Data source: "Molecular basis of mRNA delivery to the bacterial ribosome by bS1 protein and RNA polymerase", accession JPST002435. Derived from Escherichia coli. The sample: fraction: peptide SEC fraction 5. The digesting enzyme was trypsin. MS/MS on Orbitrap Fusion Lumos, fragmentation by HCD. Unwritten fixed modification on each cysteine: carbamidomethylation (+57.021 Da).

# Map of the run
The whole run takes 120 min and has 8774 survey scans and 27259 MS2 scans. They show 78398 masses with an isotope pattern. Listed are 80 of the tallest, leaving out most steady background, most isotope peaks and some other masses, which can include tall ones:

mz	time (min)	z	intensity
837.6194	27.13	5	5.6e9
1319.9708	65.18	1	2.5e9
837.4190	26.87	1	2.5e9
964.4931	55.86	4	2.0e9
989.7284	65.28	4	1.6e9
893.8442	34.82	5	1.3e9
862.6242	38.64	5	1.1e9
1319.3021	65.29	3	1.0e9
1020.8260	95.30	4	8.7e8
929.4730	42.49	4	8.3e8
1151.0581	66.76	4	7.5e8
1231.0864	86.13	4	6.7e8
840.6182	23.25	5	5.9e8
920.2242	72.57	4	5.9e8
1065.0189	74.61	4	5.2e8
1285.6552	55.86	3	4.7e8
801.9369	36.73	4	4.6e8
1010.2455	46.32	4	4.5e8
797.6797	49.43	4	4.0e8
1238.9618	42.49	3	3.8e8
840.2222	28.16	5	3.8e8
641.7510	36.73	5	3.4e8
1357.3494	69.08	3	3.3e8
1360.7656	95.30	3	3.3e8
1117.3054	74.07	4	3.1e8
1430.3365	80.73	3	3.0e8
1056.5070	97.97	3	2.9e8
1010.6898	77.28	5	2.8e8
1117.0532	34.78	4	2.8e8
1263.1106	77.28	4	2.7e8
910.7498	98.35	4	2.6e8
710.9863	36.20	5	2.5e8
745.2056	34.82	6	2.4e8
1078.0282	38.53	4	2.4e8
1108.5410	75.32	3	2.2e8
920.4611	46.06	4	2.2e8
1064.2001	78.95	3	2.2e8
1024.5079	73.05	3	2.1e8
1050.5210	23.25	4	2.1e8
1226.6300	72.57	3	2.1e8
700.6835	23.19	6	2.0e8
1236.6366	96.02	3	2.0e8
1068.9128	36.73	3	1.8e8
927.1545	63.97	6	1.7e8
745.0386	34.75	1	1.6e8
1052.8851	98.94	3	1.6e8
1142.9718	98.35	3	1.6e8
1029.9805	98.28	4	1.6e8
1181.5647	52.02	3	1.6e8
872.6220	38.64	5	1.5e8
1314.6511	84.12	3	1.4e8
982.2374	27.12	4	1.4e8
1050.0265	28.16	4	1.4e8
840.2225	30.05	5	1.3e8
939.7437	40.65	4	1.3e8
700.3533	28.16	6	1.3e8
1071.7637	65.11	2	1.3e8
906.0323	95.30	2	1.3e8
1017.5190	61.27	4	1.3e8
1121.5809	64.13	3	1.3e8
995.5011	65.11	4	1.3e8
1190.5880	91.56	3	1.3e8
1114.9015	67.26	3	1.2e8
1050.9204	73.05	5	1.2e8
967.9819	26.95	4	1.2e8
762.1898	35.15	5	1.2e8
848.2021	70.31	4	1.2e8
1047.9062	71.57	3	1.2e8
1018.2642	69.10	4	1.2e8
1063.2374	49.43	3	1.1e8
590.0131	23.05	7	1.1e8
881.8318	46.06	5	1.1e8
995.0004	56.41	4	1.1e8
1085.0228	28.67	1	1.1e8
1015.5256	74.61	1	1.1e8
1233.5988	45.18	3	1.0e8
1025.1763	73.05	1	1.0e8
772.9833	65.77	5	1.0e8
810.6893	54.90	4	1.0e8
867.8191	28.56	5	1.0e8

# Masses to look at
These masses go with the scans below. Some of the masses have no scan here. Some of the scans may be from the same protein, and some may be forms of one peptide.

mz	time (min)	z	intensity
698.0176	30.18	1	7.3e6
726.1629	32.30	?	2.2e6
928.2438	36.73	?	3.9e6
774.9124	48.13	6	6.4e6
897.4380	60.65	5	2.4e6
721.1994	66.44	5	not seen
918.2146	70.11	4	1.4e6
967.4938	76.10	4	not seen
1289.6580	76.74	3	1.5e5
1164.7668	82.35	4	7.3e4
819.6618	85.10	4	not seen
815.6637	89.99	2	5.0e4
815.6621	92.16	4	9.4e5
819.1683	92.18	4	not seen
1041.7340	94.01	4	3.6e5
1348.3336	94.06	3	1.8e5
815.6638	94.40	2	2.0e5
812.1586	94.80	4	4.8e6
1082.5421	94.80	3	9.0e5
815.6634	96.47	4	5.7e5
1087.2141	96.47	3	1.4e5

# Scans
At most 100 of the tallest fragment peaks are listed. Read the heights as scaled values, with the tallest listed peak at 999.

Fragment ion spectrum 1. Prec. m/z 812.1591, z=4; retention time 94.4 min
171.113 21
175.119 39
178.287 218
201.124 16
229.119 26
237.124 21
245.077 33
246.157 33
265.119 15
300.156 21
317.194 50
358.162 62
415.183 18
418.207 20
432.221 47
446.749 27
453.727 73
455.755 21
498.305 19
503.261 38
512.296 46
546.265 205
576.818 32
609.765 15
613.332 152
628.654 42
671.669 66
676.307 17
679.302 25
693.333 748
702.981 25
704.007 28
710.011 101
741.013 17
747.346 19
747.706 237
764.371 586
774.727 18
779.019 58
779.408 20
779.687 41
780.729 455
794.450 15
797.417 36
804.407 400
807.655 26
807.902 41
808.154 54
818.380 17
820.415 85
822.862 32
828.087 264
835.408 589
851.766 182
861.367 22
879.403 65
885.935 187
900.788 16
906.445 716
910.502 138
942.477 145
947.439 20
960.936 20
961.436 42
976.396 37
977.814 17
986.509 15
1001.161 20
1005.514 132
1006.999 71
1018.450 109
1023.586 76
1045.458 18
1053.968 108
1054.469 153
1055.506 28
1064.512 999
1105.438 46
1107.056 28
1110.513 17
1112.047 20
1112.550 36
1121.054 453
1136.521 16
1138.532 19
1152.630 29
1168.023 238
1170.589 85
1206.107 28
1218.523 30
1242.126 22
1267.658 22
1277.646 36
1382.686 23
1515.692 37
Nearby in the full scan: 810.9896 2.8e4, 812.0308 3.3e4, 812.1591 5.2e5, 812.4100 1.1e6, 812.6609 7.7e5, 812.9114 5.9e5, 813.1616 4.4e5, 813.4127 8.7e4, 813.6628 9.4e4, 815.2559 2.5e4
Likeliest peptide: RVEIDPSLLEDDKEMLEDLVAAAFNDAAR
Probability correct: 99%
Protein: Nucleoid-associated protein YbaB (ybaB, P0A8B7)
Peak identities: 171.113 int(VA), 175.119 y1, 201.124 int(SL), 229.119 int(VE), 245.077 int(ED), 246.157 y2, 317.194 y3, 358.162 int(EID), 418.207 y8^2+, 432.221 y4, 446.749 b8-H2O^2+, 453.727 y9^2+, 455.755 b8^2+, 498.305 b4, 503.261 y10^2+, 512.296 b9^2+, 546.265 y5, 576.818 b10^2+, 613.332 b5, 628.654 b16^3+, 671.669 b17^3+, 676.307 y6-NH3, 693.333 y6, 710.011 b18^3+, 747.346 y7-NH3, 747.706 b19^3+, 764.371 y7, 779.408 b7-H2O, 780.729 b20^3+, 797.417 b7, 804.407 b21^3+, 807.655 prec-H2O^4+, 807.902 prec-NH3^4+, 808.154 prec-NH3^4+ M+1, 818.380 y8-NH3, 820.415 b14^2+, 828.087 b22^3+, 835.408 y8, 851.766 b23^3+, 885.935 b15^2+, 900.788 b24^3+, 906.445 y9, 910.502 b8, 942.477 b16^2+, 1005.514 y10, 1006.999 b17^2+, 1023.586 b9, 1055.506 b18-H2O^2+, 1064.512 b18^2+, 1112.047 b19-H2O^2+, 1112.550 b19-NH3^2+, 1121.054 b19^2+, 1152.630 b10, 1170.589 b20^2+, 1206.107 b21^2+, 1267.658 b11, 1382.686 b12

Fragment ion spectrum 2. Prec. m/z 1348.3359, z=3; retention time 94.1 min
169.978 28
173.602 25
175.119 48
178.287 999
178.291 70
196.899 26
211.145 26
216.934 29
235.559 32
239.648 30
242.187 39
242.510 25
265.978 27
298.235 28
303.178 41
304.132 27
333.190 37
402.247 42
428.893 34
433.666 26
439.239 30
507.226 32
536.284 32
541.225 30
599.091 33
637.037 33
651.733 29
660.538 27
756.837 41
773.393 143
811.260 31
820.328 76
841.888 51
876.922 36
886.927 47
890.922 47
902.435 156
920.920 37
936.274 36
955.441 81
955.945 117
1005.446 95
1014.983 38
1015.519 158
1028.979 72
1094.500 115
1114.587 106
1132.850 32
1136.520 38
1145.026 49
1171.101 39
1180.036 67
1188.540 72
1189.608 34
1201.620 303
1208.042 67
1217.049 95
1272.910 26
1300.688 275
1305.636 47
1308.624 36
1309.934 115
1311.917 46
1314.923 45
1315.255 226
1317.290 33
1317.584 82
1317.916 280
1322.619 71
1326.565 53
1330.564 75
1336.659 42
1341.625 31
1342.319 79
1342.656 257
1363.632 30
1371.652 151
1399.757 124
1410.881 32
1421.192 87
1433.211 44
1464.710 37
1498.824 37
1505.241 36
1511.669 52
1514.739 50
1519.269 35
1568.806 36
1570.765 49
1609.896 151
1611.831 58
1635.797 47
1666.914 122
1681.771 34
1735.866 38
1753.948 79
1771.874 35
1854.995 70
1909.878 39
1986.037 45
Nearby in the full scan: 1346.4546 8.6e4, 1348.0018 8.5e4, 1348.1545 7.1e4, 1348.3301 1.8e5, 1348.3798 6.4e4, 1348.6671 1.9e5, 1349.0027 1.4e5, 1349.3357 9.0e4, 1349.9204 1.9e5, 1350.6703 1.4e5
Likeliest peptide: GFYAEHDGKPFFDGLVEFMTSGPIVVSVLEGENAVQR at M+1
Probability correct: 99%
Protein: Nucleoside diphosphate kinase (ndk, P0A764)
Peak identities: 175.119 y1, 211.145 int(PI), 303.178 y2, 402.247 y3, 507.226 int(PFFD), 773.393 y7, 820.328 b7, 890.922 b16^2+, 902.435 y8, 955.441 b17^2+, 955.945 b17^2+ M+1, 1005.446 b9, 1015.519 y9, 1028.979 b18^2+, 1094.500 b19^2+, 1114.587 y10, 1145.026 b20^2+, 1188.540 b21^2+, 1201.620 y11, 1208.042 b22-H2O^2+, 1217.049 b22^2+, 1300.688 y12, 1342.319 prec-NH3^3+, 1342.656 prec-NH3^3+ M+1, 1371.652 b25^2+, 1399.757 y13, 1421.192 b26^2+, 1464.710 b27^2+, 1505.241 b28-H2O^2+, 1511.669 b13, 1519.269 y28^2+, 1609.896 y15, 1611.831 y30^2+, 1666.914 y16, 1681.771 b15, 1753.948 y17, 1854.995 y18, 1909.878 b17, 1986.037 y19

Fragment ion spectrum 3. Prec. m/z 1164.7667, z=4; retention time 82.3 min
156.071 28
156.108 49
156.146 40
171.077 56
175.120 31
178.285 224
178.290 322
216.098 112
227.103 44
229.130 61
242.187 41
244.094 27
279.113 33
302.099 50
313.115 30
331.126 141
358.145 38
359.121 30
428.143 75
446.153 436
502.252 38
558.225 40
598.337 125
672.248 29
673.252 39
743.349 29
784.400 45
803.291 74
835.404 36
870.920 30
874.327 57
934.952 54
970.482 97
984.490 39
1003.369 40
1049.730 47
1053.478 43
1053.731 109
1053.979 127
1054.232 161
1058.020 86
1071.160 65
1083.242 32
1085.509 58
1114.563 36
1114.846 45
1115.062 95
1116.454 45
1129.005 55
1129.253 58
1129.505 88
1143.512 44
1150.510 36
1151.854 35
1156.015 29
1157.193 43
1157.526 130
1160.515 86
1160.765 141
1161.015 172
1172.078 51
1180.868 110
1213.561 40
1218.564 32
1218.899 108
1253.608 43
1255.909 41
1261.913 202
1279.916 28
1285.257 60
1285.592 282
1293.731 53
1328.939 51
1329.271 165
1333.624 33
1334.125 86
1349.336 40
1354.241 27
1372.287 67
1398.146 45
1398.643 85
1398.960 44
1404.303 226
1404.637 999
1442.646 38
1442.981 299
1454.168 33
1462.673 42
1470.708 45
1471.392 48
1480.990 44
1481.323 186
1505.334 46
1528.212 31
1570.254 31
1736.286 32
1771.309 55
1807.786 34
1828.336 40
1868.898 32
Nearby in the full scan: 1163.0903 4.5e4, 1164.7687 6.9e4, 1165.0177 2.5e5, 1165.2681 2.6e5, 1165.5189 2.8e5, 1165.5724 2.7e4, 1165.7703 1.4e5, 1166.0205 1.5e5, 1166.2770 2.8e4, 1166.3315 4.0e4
Likeliest peptide: SGADDPEMAEIAEECKQECYDLFVQAAQQEKDWADYLFR
Probability correct: 99%
Protein: Ribonucleoside-diphosphate reductase 1 subunit beta (nrdB, P69925)
Peak identities: 175.120 y1, 216.098 b3, 244.094 int(GAD), 302.099 int(ADD), 313.115 b4-H2O, 331.126 b4, 358.145 int(PEM), 359.121 int(GADD), 428.143 b5-H2O, 446.153 b5, 558.225 int(PEMAE), 598.337 y4, 672.248 b7, 784.400 y6, 803.291 b8, 835.404 y13^2+, 870.920 y14^2+, 874.327 b9, 934.952 y15^2+, 970.482 y7, 984.490 y16^2+, 1003.369 b10, 1058.020 y17^2+, 1071.160 y25^3+, 1085.509 y8, 1114.563 y18^2+, 1116.454 b11, 1157.193 y27^3+, 1157.526 y27^3+ M+1, 1160.515 prec-NH3^4+, 1160.765 prec-NH3^4+ M+1, 1161.015 prec-NH3^4+ M+2, 1172.078 y19^2+, 1180.868 y28^3+, 1218.564 y29^3+, 1218.899 y29^3+ M+1, 1253.608 y20^2+, 1285.257 y31^3+, 1328.939 y32^3+, 1329.271 y32^3+ M+1, 1333.624 y21^2+, 1334.125 y21^2+ M+1, 1398.146 y22^2+, 1398.643 y22^2+ M+1, 1404.303 y34^3+, 1404.637 y34^3+ M+1, 1442.646 y35^3+, 1470.708 y11, 1480.990 y36^3+, 1481.323 y36^3+ M+1, 1868.898 y15

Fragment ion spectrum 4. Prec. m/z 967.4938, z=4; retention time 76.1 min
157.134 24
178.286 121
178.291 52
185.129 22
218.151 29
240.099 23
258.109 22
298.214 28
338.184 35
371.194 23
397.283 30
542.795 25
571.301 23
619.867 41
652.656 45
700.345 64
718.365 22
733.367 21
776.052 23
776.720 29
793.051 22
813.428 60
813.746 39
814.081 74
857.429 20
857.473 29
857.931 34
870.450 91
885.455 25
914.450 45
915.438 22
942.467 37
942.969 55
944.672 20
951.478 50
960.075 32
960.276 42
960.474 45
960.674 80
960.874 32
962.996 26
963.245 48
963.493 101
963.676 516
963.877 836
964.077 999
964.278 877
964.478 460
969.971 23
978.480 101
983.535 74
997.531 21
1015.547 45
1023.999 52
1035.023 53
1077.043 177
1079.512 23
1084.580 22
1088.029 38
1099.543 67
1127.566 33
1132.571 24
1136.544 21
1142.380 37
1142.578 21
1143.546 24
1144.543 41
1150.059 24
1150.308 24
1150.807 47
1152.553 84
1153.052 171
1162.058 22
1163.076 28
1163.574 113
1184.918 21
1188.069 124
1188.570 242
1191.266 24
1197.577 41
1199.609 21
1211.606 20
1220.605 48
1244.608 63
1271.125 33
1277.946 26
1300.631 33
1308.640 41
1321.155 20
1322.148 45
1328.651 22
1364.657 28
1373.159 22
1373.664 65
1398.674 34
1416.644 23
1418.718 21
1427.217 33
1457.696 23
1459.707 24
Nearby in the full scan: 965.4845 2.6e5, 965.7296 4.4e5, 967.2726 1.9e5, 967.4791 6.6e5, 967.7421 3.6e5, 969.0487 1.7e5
Likeliest peptide: LAIVSTSNAGTPLTTDATPLLTVDVWEHAYYIDYR
Probability correct: 90%
Protein: Superoxide dismutase [Fe] (sodB, P0AGD5)
Peak identities: 157.134 a2, 185.129 b2, 298.214 b3, 338.184 y2, 397.283 b4, 718.365 y17^3+, 857.473 b9, 915.438 y14^2+, 951.478 y24^3+, 962.996 prec-H2O^4+, 963.245 prec-NH3^4+, 963.493 prec-NH3^4+ M+1, 997.531 b11-H2O, 1015.547 b11, 1077.043 y17^2+, 1127.566 y18^2+, 1163.076 y19^2+, 1220.605 y20^2+, 1271.125 y21^2+

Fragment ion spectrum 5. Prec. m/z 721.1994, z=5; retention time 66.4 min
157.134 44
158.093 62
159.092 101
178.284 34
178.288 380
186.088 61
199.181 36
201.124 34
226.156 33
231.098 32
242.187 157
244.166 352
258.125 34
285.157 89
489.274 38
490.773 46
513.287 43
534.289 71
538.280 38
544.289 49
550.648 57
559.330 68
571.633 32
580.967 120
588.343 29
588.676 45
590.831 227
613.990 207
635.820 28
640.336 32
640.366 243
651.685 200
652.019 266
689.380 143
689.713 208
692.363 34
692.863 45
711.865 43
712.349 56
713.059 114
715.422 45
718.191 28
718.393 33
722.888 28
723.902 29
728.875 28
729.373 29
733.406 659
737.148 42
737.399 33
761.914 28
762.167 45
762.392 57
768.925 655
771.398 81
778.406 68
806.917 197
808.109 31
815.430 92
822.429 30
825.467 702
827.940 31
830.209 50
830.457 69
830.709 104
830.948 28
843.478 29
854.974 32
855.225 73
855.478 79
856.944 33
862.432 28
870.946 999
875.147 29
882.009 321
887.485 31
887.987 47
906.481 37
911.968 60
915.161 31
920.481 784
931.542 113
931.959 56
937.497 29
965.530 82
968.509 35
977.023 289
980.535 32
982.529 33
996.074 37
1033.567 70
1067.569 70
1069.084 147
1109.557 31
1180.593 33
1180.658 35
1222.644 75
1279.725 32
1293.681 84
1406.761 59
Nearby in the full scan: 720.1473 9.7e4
Likeliest peptide: NAVVNEIAHAHNISAAQVLLAWVISHQGVMAIPK
Probability correct: 99%
Protein: Methylglyoxal reductase YeaE (yeaE, P76234)
Peak identities: 158.093 a2, 159.092 imm. W, 186.088 b2, 201.124 int(IS), 226.156 y2-H2O, 244.166 y2, 258.125 int(AW), 285.157 b3, 489.274 y13^3+, 490.773 y9^2+, 534.289 y10^2+, 538.280 b16^3+, 550.648 y15^3+, 559.330 y5, 580.967 b17^3+, 588.343 y16^3+, 588.676 y16^3+ M+1, 590.831 y11^2+, 613.990 b18^3+, 635.820 b12^2+, 640.366 y12^2+, 651.685 b19^3+, 652.019 b19^3+ M+1, 689.380 b20^3+, 689.713 b20^3+ M+1, 692.363 b13^2+, 692.863 b13^2+ M+1, 713.059 b21^3+, 715.422 y7, 733.406 y13^2+, 762.392 b15-H2O^2+, 768.925 y14^2+, 771.398 b15^2+, 806.917 b16^2+, 808.109 b23^3+, 825.467 y15^2+, 843.478 y8, 862.432 b17-NH3^2+, 870.946 b17^2+, 882.009 y16^2+, 911.968 b18-NH3^2+, 920.481 b18^2+, 931.542 y17^2+, 968.509 b19-NH3^2+, 977.023 b19^2+, 980.535 y9, 1033.567 b20^2+, 1067.569 y10, 1069.084 b21^2+, 1180.658 y11, 1279.725 y12

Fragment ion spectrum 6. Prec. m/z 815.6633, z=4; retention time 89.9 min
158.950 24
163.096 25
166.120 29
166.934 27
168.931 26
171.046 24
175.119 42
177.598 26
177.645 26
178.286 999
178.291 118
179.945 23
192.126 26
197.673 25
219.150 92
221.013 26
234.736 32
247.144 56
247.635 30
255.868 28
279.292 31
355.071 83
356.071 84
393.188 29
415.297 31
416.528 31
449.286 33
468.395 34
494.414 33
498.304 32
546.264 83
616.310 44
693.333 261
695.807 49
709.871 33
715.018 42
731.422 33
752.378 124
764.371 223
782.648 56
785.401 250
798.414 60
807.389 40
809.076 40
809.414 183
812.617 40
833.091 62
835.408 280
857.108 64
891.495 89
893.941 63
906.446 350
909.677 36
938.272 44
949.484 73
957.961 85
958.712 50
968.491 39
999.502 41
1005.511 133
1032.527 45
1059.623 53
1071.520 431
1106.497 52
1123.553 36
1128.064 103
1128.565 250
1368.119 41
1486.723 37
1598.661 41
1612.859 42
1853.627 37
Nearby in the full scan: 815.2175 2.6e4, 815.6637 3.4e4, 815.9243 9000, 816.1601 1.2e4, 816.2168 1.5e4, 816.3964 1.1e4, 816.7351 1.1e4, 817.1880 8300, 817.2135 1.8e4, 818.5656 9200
Likeliest peptide: no reliable match

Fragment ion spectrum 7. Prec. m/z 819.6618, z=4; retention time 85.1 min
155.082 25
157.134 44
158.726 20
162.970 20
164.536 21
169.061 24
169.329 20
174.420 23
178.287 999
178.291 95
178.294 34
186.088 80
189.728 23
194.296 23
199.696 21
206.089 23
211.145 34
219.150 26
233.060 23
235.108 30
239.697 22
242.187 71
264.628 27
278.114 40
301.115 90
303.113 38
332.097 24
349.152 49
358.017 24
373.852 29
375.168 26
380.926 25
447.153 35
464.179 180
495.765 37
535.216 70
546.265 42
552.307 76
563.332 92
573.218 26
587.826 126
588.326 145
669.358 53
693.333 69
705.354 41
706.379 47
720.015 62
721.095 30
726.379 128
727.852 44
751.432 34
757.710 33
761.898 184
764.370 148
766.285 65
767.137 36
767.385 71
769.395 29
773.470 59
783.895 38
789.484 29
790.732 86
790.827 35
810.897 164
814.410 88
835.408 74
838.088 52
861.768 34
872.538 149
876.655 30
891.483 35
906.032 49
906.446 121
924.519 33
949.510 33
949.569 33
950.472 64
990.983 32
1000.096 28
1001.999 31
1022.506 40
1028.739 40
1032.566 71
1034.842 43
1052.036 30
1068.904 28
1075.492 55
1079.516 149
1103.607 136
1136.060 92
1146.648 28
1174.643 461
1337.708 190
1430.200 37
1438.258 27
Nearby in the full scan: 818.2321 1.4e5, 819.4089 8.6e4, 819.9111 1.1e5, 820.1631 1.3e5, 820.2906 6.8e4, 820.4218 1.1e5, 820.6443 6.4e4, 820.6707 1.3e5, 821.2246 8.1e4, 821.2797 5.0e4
Likeliest peptide: RVE(me)IDPSLLEDDKEM(ox)LEDLVAAAFNDAAR
Probability correct: 15%
Next best: R(me)VEIDPSLLEDDKEM(ox)LEDLVAAAFNDAAR - 5%; RVEIDPSLLEDDKEM(ox)LE(me)DLVAAAFNDAAR - 5%; RVEID(me)PSLLEDDKEM(ox)LEDLVAAAFNDAAR - 5%
The doubt is over which residue is modified.
Protein: Nucleoid-associated protein YbaB (ybaB, P0A8B7), if the peptide is right
Peak identities for the first candidate: 264.628 y5-H2O^2+, 546.265 y5, 693.333 y6, 720.015 b18^3+, 757.710 b19^3+, 764.370 y7, 790.732 b20^3+, 814.410 b21^3+, 835.408 y8, 838.088 b22^3+, 861.768 b23^3+, 906.446 y9, 924.519 b8, 1079.516 b18^2+, 1136.060 b19^2+, 1430.200 y26-H2O^2+

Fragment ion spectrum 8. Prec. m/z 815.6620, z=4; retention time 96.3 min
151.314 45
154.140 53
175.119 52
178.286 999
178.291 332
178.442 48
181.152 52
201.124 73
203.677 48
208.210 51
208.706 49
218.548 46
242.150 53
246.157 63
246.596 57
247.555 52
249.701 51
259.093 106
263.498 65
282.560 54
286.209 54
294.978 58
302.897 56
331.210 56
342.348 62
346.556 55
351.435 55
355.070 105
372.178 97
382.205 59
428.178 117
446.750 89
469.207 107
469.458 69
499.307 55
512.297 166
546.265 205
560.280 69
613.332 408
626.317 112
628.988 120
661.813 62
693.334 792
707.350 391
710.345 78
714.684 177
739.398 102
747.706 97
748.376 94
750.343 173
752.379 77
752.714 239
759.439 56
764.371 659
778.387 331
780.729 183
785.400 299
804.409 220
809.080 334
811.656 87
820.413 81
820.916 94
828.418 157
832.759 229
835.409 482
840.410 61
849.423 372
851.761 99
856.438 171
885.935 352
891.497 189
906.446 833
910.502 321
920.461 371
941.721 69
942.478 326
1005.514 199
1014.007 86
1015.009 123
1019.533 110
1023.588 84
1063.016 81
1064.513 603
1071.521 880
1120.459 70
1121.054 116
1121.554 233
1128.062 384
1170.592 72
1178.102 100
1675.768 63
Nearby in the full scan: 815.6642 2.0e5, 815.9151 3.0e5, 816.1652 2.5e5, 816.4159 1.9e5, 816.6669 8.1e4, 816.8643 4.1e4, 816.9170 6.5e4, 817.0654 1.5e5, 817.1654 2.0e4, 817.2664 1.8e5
Against scan 1, the neutral mass is about 14.01 Da heavier. Shared peaks include that scan's y1, y2, y5, y6, y7, y8, y9 and y10. Moved by the same mass, divided by the ion's charge: that scan's b17^2+ to 1014.007, b18^2+ to 1071.521, b18^3+ to 714.684, b19^2+ to 1128.062, b19^3+ to 752.379.
Likeliest peptide: RVEIDPSLLEDDKEMLE(me)DLVAAAFNDAAR
Probability correct: 80%
Protein: Nucleoid-associated protein YbaB (ybaB, P0A8B7), if the peptide is right
Peak identities: 175.119 y1, 201.124 int(SL), 242.150 int(VAA), 246.157 y2, 259.093 int(E(me)D), 372.178 int(LE(me)D), 446.750 b8-H2O^2+, 512.297 b9^2+, 546.265 y5, 613.332 b5, 693.334 y6, 714.684 b18^3+, 752.379 b19^3+, 764.371 y7, 785.400 b20^3+, 809.080 b21^3+, 820.413 b14^2+, 820.916 b14^2+ M+1, 832.759 b22^3+, 835.409 y8, 856.438 b23^3+, 885.935 b15^2+, 906.446 y9, 910.502 b8, 942.478 b16^2+, 1005.514 y10, 1014.007 b17^2+, 1023.588 b9, 1063.016 b18-NH3^2+, 1071.521 b18^2+, 1128.062 b19^2+

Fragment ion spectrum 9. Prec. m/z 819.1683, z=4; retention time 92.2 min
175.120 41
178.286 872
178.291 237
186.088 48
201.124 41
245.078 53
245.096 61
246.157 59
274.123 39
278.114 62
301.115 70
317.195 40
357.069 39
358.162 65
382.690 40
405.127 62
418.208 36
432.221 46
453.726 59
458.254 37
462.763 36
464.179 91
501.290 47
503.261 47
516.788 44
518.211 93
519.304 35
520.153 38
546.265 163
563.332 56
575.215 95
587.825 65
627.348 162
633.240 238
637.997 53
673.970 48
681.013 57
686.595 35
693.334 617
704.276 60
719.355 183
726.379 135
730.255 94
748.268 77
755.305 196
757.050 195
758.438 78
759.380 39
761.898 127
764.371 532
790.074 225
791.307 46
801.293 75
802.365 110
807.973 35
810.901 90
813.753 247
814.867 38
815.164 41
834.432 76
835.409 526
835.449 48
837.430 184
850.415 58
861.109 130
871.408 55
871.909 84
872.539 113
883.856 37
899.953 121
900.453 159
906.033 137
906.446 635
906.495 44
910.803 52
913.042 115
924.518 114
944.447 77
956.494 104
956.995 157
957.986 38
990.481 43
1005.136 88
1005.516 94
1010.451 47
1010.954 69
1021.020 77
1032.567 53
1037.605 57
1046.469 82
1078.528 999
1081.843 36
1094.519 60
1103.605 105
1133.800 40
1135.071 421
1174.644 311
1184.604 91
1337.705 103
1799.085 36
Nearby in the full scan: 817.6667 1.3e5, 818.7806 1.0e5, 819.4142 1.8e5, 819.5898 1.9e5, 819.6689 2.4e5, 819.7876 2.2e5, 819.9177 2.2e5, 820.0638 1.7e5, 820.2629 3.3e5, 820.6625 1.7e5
Likeliest peptide: RVE(me)IDPSLLE(me)DDKEMLEDLVAAAFNDAAR
Probability correct: 15%
Next best: RVE(me)IDPSLLEDDKE(me)MLEDLVAAAFNDAAR - 15%; R(me)VEIDPSLLE(me)DDKEMLEDLVAAAFNDAAR - 5%; R(me)VEIDPSLLEDDKE(me)MLEDLVAAAFNDAAR - 5%
The doubt is over which residue is modified.
Protein: Nucleoid-associated protein YbaB (ybaB, P0A8B7), if the peptide is right
Peak identities for the first candidate: 175.120 y1, 201.124 int(SL), 245.078 int(ED), 246.157 y2, 301.115 int(NDA), 317.195 y3, 358.162 int(LED), 382.690 y7^2+, 418.208 y8^2+, 432.221 y4, 453.726 y9^2+, 462.763 b8^2+, 503.261 y10^2+, 519.304 b9^2+, 546.265 y5, 627.348 b5, 637.997 b16^3+, 681.013 b17^3+, 693.334 y6, 719.355 b18^3+, 757.050 b19^3+, 764.371 y7, 790.074 b20^3+, 813.753 b21^3+, 834.432 b14^2+, 835.409 y8, 837.430 b22^3+, 861.109 b23^3+, 899.953 b15^2+, 900.453 b15^2+ M+1, 906.446 y9, 924.518 b8, 956.494 b16^2+, 956.995 b16^2+ M+1, 1005.516 y10, 1021.020 b17^2+, 1037.605 b9, 1078.528 b18^2+, 1135.071 b19^2+, 1184.604 b20^2+

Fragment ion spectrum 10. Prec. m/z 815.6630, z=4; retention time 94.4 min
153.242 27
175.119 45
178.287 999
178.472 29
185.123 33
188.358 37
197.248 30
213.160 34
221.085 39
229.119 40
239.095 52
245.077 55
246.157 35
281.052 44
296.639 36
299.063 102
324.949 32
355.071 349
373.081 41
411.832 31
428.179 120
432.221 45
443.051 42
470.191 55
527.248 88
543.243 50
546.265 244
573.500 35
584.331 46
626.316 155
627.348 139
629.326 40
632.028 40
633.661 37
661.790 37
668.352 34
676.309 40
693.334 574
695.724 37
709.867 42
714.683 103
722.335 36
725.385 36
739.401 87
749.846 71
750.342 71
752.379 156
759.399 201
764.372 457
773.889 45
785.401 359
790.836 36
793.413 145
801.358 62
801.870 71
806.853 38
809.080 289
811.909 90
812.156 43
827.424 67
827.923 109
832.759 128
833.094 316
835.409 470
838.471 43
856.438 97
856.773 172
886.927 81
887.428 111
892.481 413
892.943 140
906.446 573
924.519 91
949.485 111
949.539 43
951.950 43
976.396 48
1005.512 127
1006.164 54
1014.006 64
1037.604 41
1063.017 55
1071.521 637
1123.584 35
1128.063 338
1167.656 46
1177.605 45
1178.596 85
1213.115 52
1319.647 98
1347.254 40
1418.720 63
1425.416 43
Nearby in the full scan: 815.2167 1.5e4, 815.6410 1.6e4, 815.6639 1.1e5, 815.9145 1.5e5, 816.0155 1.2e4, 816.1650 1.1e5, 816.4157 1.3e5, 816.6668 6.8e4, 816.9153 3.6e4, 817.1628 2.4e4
Likeliest peptide: RVE(me)IDPSLLEDDKEMLEDLVAAAFNDAAR
Probability correct: 45%
Next best: R(me)VEIDPSLLEDDKEMLEDLVAAAFNDAAR - 25%; RVEID(me)PSLLEDDKEMLEDLVAAAFNDAAR - 20%
The doubt is over which residue is modified.
Protein: Nucleoid-associated protein YbaB (ybaB, P0A8B7)
Peak identities for the first candidate: 175.119 y1, 213.160 int(LV), 229.119 int(ID), 245.077 int(ED), 246.157 y2, 432.221 y4, 546.265 y5, 627.348 b5, 676.309 y6-NH3, 693.334 y6, 714.683 b18^3+, 752.379 b19^3+, 764.372 y7, 785.401 b20^3+, 809.080 b21^3+, 827.424 b14^2+, 827.923 b14^2+ M+1, 832.759 b22^3+, 833.094 b22^3+ M+1, 835.409 y8, 856.438 b23^3+, 856.773 b23^3+ M+1, 892.943 b15^2+, 906.446 y9, 924.519 b8, 949.485 b16^2+, 1005.512 y10, 1014.006 b17^2+, 1037.604 b9, 1063.017 b18-NH3^2+, 1071.521 b18^2+, 1128.063 b19^2+, 1177.605 b20^2+, 1213.115 b21^2+

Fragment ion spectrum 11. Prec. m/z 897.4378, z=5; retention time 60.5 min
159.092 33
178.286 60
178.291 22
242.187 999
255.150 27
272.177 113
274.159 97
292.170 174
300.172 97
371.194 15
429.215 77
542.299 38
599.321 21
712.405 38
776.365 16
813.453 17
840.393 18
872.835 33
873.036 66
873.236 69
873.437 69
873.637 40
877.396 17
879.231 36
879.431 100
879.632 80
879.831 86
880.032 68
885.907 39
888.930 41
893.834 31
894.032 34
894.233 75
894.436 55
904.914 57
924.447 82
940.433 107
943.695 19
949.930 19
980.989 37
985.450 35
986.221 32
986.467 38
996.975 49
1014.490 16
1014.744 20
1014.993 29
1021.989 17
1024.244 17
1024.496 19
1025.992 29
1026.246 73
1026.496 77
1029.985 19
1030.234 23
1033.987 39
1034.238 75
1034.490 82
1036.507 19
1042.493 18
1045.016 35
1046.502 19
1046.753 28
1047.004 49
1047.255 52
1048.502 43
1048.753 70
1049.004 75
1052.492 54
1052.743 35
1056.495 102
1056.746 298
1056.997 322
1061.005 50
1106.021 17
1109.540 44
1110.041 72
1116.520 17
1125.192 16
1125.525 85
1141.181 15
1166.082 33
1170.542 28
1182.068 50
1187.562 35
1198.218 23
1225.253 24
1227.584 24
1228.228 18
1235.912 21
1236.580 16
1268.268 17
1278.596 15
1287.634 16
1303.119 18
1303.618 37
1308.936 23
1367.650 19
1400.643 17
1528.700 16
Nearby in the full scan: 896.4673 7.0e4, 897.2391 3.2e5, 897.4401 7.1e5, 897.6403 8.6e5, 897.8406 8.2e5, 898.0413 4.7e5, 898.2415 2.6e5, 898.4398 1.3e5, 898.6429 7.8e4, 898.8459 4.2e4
Likeliest peptide: unknown

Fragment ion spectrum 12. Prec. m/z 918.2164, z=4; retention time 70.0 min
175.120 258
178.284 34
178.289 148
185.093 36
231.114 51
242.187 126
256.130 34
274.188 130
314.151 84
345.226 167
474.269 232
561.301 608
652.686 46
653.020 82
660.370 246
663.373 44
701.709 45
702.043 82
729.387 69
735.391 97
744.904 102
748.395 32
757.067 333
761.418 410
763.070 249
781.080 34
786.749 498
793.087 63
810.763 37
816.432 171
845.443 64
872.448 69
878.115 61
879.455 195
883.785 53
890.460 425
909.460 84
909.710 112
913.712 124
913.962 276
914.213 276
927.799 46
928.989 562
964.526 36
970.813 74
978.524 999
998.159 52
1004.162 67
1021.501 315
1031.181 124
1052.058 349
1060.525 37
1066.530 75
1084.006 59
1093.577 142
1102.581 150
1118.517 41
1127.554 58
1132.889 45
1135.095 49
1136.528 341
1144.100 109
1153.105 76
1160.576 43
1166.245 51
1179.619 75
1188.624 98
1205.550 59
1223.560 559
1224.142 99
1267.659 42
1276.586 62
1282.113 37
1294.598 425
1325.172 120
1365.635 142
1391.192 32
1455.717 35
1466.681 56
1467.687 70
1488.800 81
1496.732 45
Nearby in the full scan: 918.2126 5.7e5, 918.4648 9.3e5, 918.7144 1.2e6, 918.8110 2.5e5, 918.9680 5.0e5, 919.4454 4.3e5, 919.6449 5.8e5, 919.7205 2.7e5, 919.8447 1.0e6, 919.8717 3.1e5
Likeliest peptide: GINLLHELVQAHYPGDVVFTTAASDMETVSEAVR
Probability correct: 99%
Protein: Transcriptional regulatory protein DpiA (dpiA, P0AEF6)
Peak identities: 175.120 y1, 274.188 y2, 345.226 y3, 474.269 y4, 561.301 y5, 652.686 b18^3+, 653.020 b18^3+ M+1, 660.370 y6, 663.373 b12^2+, 701.709 b19^3+, 702.043 b19^3+ M+1, 735.391 b20^3+, 744.904 b13^2+, 761.418 y7, 816.432 b23^3+, 845.443 b24^3+, 872.448 y8-H2O, 879.455 b16^2+, 883.785 b25^3+, 890.460 y8, 913.712 prec-H2O^4+, 913.962 prec-NH3^4+, 914.213 prec-NH3^4+ M+1, 928.989 b17^2+, 978.524 b18^2+, 1004.162 b28^3+, 1021.501 y9, 1052.058 b19^2+, 1093.577 b20-H2O^2+, 1102.581 b20^2+, 1118.517 y10-H2O, 1132.889 b32^3+, 1136.528 y10, 1144.100 b21-H2O^2+, 1153.105 b21^2+, 1179.619 b22-H2O^2+, 1188.624 b22^2+, 1205.550 y11-H2O, 1223.560 y11, 1224.142 b23^2+, 1267.659 b24^2+, 1276.586 y12-H2O, 1294.598 y12, 1325.172 b25^2+, 1365.635 y13, 1466.681 y14, 1467.687 y14 M+1, 1488.800 b13, 1496.732 b28-H2O^2+

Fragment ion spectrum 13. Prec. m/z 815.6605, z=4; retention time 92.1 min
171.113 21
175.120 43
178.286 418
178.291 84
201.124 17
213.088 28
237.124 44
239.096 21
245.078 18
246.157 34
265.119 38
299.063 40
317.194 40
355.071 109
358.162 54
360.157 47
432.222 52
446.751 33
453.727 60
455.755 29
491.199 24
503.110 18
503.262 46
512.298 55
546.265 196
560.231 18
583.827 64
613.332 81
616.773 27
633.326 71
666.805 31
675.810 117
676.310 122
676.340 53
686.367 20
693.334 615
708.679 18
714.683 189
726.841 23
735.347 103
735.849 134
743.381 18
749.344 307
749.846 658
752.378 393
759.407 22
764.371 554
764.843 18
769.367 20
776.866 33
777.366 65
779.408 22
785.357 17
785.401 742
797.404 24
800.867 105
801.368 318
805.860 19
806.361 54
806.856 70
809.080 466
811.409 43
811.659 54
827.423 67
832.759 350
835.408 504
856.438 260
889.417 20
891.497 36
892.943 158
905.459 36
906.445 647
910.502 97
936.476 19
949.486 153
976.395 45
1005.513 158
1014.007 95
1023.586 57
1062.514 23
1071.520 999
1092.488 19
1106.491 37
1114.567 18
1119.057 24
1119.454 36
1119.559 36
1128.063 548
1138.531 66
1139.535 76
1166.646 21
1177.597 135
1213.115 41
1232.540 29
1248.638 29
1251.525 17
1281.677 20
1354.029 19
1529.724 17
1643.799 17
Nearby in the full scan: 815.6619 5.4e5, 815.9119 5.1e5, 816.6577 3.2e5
Compared with scan 1, this peptide measures about 14.01 Da heavier. The peaks in common include that scan's y5, y6, y7, y8, y9, y9^2+, y10 and y10^2+. Moved by the same mass, divided by the ion's charge: scan 1's b10 to 1166.646, b10^2+ to 583.827, b11 to 1281.677, b14^2+ to 827.423, b15^2+ to 892.943.
Likeliest peptide: RVEIDPSLLE(me)DDKEMLEDLVAAAFNDAAR
Probability correct: 90%
Protein: Nucleoid-associated protein YbaB (ybaB, P0A8B7)
Peak identities: 171.113 int(VA), 175.120 y1, 201.124 int(SL), 213.088 int(DP), 245.078 int(ED), 246.157 y2, 265.119 y5-NH3^2+, 317.194 y3, 358.162 int(EID), 432.222 y4, 446.751 b8-H2O^2+, 453.727 y9^2+, 455.755 b8^2+, 503.262 y10^2+, 512.298 b9^2+, 546.265 y5, 583.827 b10^2+, 613.332 b5, 633.326 b16^3+, 676.310 y6-NH3, 676.340 b17^3+, 693.334 y6, 714.683 b18^3+, 752.378 b19^3+, 764.371 y7, 779.408 b7-H2O, 785.401 b20^3+, 809.080 b21^3+, 811.409 prec-NH3^4+, 811.659 prec-NH3^4+ M+1, 827.423 b14^2+, 832.759 b22^3+, 835.408 y8, 856.438 b23^3+, 889.417 y9-NH3, 892.943 b15^2+, 905.459 b24^3+, 906.445 y9, 910.502 b8, 949.486 b16^2+, 1005.513 y10, 1014.007 b17^2+, 1023.586 b9, 1062.514 b18-H2O^2+, 1071.520 b18^2+, 1119.057 b19-H2O^2+, 1119.559 b19-NH3^2+, 1128.063 b19^2+, 1166.646 b10, 1177.597 b20^2+, 1213.115 b21^2+, 1248.638 b22^2+, 1281.677 b11

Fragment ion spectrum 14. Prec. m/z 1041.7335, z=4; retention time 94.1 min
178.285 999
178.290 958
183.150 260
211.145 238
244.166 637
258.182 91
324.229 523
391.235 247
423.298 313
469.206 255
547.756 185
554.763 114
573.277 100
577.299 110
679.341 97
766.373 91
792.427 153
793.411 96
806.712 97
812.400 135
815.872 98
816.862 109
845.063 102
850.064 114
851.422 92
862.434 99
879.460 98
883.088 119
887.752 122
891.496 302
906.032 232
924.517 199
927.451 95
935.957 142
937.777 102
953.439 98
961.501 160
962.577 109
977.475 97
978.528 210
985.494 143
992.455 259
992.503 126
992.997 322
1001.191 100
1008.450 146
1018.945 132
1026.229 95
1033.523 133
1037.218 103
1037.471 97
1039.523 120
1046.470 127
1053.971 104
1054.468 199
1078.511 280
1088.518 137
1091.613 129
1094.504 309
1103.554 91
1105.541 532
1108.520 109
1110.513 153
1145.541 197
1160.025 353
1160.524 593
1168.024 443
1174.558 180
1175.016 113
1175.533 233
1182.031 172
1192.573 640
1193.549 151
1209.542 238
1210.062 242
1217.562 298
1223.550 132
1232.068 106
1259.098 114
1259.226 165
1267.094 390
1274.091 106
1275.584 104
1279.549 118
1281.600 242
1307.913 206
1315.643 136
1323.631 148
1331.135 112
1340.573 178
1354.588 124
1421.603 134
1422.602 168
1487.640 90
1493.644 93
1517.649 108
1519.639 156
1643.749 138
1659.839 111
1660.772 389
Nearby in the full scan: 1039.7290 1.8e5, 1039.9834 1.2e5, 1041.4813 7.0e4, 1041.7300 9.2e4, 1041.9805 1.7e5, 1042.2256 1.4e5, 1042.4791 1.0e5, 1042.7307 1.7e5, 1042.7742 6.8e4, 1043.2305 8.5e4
Likeliest peptide: TYLNGDHVTHQDFMLYDALDVVLYMDPM(ox)CLDAFPK
Probability correct: 35%
Peak identities: 244.166 y2, 391.235 y3, 547.756 y9^2+, 577.299 y5, 850.064 b22^3+, 887.752 b23^3+, 1037.218 prec-H2O^4+, 1037.471 prec-NH3^4+, 1094.504 y9, 1175.533 b20^2+, 1209.542 y10, 1331.135 b23^2+, 1340.573 y11

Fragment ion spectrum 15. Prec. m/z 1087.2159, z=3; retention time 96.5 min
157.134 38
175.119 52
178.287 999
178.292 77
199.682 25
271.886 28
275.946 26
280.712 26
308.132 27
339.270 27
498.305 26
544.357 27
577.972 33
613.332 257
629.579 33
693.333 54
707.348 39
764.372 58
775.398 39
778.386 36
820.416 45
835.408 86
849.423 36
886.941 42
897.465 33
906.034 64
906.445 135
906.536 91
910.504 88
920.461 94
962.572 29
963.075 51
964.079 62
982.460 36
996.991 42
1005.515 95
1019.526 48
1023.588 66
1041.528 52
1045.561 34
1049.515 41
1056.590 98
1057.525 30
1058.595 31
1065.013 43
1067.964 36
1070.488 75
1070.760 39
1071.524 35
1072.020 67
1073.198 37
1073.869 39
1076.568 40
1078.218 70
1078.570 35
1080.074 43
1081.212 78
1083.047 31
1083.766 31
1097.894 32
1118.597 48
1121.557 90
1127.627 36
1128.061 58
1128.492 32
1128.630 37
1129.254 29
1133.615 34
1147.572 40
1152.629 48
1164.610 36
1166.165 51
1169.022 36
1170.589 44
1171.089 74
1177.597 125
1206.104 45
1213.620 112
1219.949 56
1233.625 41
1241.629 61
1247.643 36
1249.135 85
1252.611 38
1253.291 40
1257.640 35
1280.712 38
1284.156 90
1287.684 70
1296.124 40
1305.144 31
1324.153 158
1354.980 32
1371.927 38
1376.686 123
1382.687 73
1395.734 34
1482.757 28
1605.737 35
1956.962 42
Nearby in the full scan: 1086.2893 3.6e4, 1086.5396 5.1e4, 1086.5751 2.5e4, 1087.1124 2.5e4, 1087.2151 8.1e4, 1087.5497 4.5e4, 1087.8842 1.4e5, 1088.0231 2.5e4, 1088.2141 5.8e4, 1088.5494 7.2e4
Same neutral mass as scan 13, in a different charge state, but 4 min later. A modification may sit on another residue here, which would move the fragments between the two sites. Shared peaks include that scan's b19^2+, b20^2+, y1, y6, y7, y8, y9 and y10.
Likeliest peptide: RVEIDPSLLEDDKEMLE(me)DLVAAAFNDAAR
Probability correct: 70%
Next best: RVEIDPSLLEDDKEMLED(me)LVAAAFNDAAR - 15%
The doubt is over which residue is modified.
Protein: Nucleoid-associated protein YbaB (ybaB, P0A8B7)
Peak identities for the first candidate: 175.119 y1, 498.305 b4, 613.332 b5, 693.333 y6, 764.372 y7, 820.416 b14^2+, 835.408 y8, 906.445 y9, 910.504 b8, 996.991 y18^2+, 1005.515 y10, 1023.588 b9, 1071.524 b18^2+, 1072.020 b18^2+ M+1, 1081.212 prec-H2O^3+, 1118.597 y11, 1128.061 b19^2+, 1152.629 b10, 1177.597 b20^2+, 1233.625 y12, 1284.156 b23^2+, 1324.153 y24^2+, 1376.686 y13, 1382.687 b12

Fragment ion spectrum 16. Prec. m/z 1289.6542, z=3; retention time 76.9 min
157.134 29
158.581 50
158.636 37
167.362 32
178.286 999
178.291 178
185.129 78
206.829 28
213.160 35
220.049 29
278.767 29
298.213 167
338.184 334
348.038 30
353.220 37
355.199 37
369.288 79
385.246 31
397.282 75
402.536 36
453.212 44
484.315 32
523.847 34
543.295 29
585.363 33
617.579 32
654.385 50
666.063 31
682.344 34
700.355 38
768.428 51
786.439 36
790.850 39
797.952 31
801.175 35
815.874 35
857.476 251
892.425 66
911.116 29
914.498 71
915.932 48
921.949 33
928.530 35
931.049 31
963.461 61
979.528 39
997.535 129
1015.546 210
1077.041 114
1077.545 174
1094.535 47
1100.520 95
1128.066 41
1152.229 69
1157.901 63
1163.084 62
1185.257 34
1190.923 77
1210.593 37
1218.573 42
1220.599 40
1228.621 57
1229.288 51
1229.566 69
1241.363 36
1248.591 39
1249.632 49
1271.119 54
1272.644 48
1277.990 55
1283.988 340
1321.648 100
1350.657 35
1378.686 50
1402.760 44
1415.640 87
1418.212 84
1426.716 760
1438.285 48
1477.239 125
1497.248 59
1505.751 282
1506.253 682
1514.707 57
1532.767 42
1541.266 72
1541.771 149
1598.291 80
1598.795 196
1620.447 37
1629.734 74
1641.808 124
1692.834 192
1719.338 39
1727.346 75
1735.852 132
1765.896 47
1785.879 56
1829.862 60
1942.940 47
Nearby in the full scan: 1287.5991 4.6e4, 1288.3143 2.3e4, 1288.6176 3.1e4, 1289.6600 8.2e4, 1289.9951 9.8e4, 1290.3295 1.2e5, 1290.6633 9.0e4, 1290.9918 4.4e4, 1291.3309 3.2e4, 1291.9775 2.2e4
Same neutral mass as scan 4, in a different charge state. Shared peaks include that scan's b4, b9, b11, y2, y17^2+, y19^2+, y20^2+ and y21^2+.
Likeliest peptide: LAIVSTSNAGTPLTTDATPLLTVDVWEHAYYIDYR
Probability correct: 99%
Protein: Superoxide dismutase [Fe] (sodB, P0AGD5)
Peak identities: 157.134 a2, 185.129 b2, 213.160 int(IV), 298.213 b3, 338.184 y2, 369.288 a4, 397.282 b4, 453.212 y3, 484.315 b5, 585.363 b6, 654.385 b7-H2O, 768.428 b8-H2O, 786.439 b8, 857.476 b9, 892.425 y6, 914.498 b10, 963.461 y7, 997.535 b11-H2O, 1015.546 b11, 1077.041 y17^2+, 1077.545 y17^2+ M+1, 1100.520 y8, 1163.084 y19^2+, 1220.599 y20^2+, 1229.566 y9, 1271.119 y21^2+, 1283.988 prec-NH3^3+, 1321.648 y22^2+, 1415.640 y10, 1418.212 y24-NH3^2+, 1426.716 y24^2+, 1477.239 y25^2+, 1497.248 y26-NH3^2+, 1505.751 y26^2+, 1506.253 y26^2+ M+1, 1514.707 y11, 1532.767 y27-NH3^2+, 1541.266 y27^2+, 1541.771 y27^2+ M+1, 1598.291 y28^2+, 1598.795 y28^2+ M+1, 1629.734 y12, 1641.808 y29^2+, 1727.346 y31-NH3^2+, 1735.852 y31^2+, 1829.862 y14, 1942.940 y15

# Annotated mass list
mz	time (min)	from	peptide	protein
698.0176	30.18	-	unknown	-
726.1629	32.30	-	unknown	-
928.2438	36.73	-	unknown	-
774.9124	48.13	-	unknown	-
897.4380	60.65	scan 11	unknown	-
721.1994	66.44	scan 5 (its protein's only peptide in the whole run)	NAVVNEIAHAHNISAAQVLLAWVISHQGVMAIPK	yeaE (rests on one peptide)
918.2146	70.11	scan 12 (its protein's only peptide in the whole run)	GINLLHELVQAHYPGDVVFTTAASDMETVSEAVR	dpiA (rests on one peptide)
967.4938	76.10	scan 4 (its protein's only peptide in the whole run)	LAIVSTSNAGTPLTTDATPLLTVDVWEHAYYIDYR	sodB (rests on one peptide)
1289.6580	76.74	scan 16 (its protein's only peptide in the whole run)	LAIVSTSNAGTPLTTDATPLLTVDVWEHAYYIDYR	sodB (rests on one peptide)
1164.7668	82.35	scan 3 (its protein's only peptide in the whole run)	SGADDPEMAEIAEECKQECYDLFVQAAQQEKDWADYLFR	nrdB (rests on one peptide)
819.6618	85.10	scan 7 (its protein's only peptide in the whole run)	RVE(me)IDPSLLEDDKEM(ox)LEDLVAAAFNDAAR (only a guess)	ybaB, if the peptide is right (rests on one peptide)
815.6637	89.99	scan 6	unknown	-
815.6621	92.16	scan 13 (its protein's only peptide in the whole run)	RVEIDPSLLE(me)DDKEMLEDLVAAAFNDAAR	ybaB (rests on one peptide)
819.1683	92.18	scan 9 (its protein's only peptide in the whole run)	RVE(me)IDPSLLE(me)DDKEMLEDLVAAAFNDAAR (only a guess)	ybaB, if the peptide is right (rests on one peptide)
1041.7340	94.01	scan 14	TYLNGDHVTHQDFMLYDALDVVLYMDPM(ox)CLDAFPK (only a guess)	-
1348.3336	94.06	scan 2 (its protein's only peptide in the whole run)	GFYAEHDGKPFFDGLVEFMTSGPIVVSVLEGENAVQR at M+1	ndk (rests on one peptide)
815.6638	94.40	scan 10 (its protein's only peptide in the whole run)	RVE(me)IDPSLLEDDKEMLEDLVAAAFNDAAR (site uncertain)	ybaB (rests on one peptide)
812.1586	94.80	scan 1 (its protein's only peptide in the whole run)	RVEIDPSLLEDDKEMLEDLVAAAFNDAAR	ybaB (rests on one peptide)
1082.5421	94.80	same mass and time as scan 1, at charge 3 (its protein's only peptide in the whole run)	RVEIDPSLLEDDKEMLEDLVAAAFNDAAR	ybaB (rests on one peptide)
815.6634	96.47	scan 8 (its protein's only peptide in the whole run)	RVEIDPSLLEDDKEMLE(me)DLVAAAFNDAAR (uncertain)	ybaB, if the peptide is right (rests on one peptide)
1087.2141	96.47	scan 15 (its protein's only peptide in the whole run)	RVEIDPSLLEDDKEMLE(me)DLVAAAFNDAAR (site uncertain)	ybaB (rests on one peptide)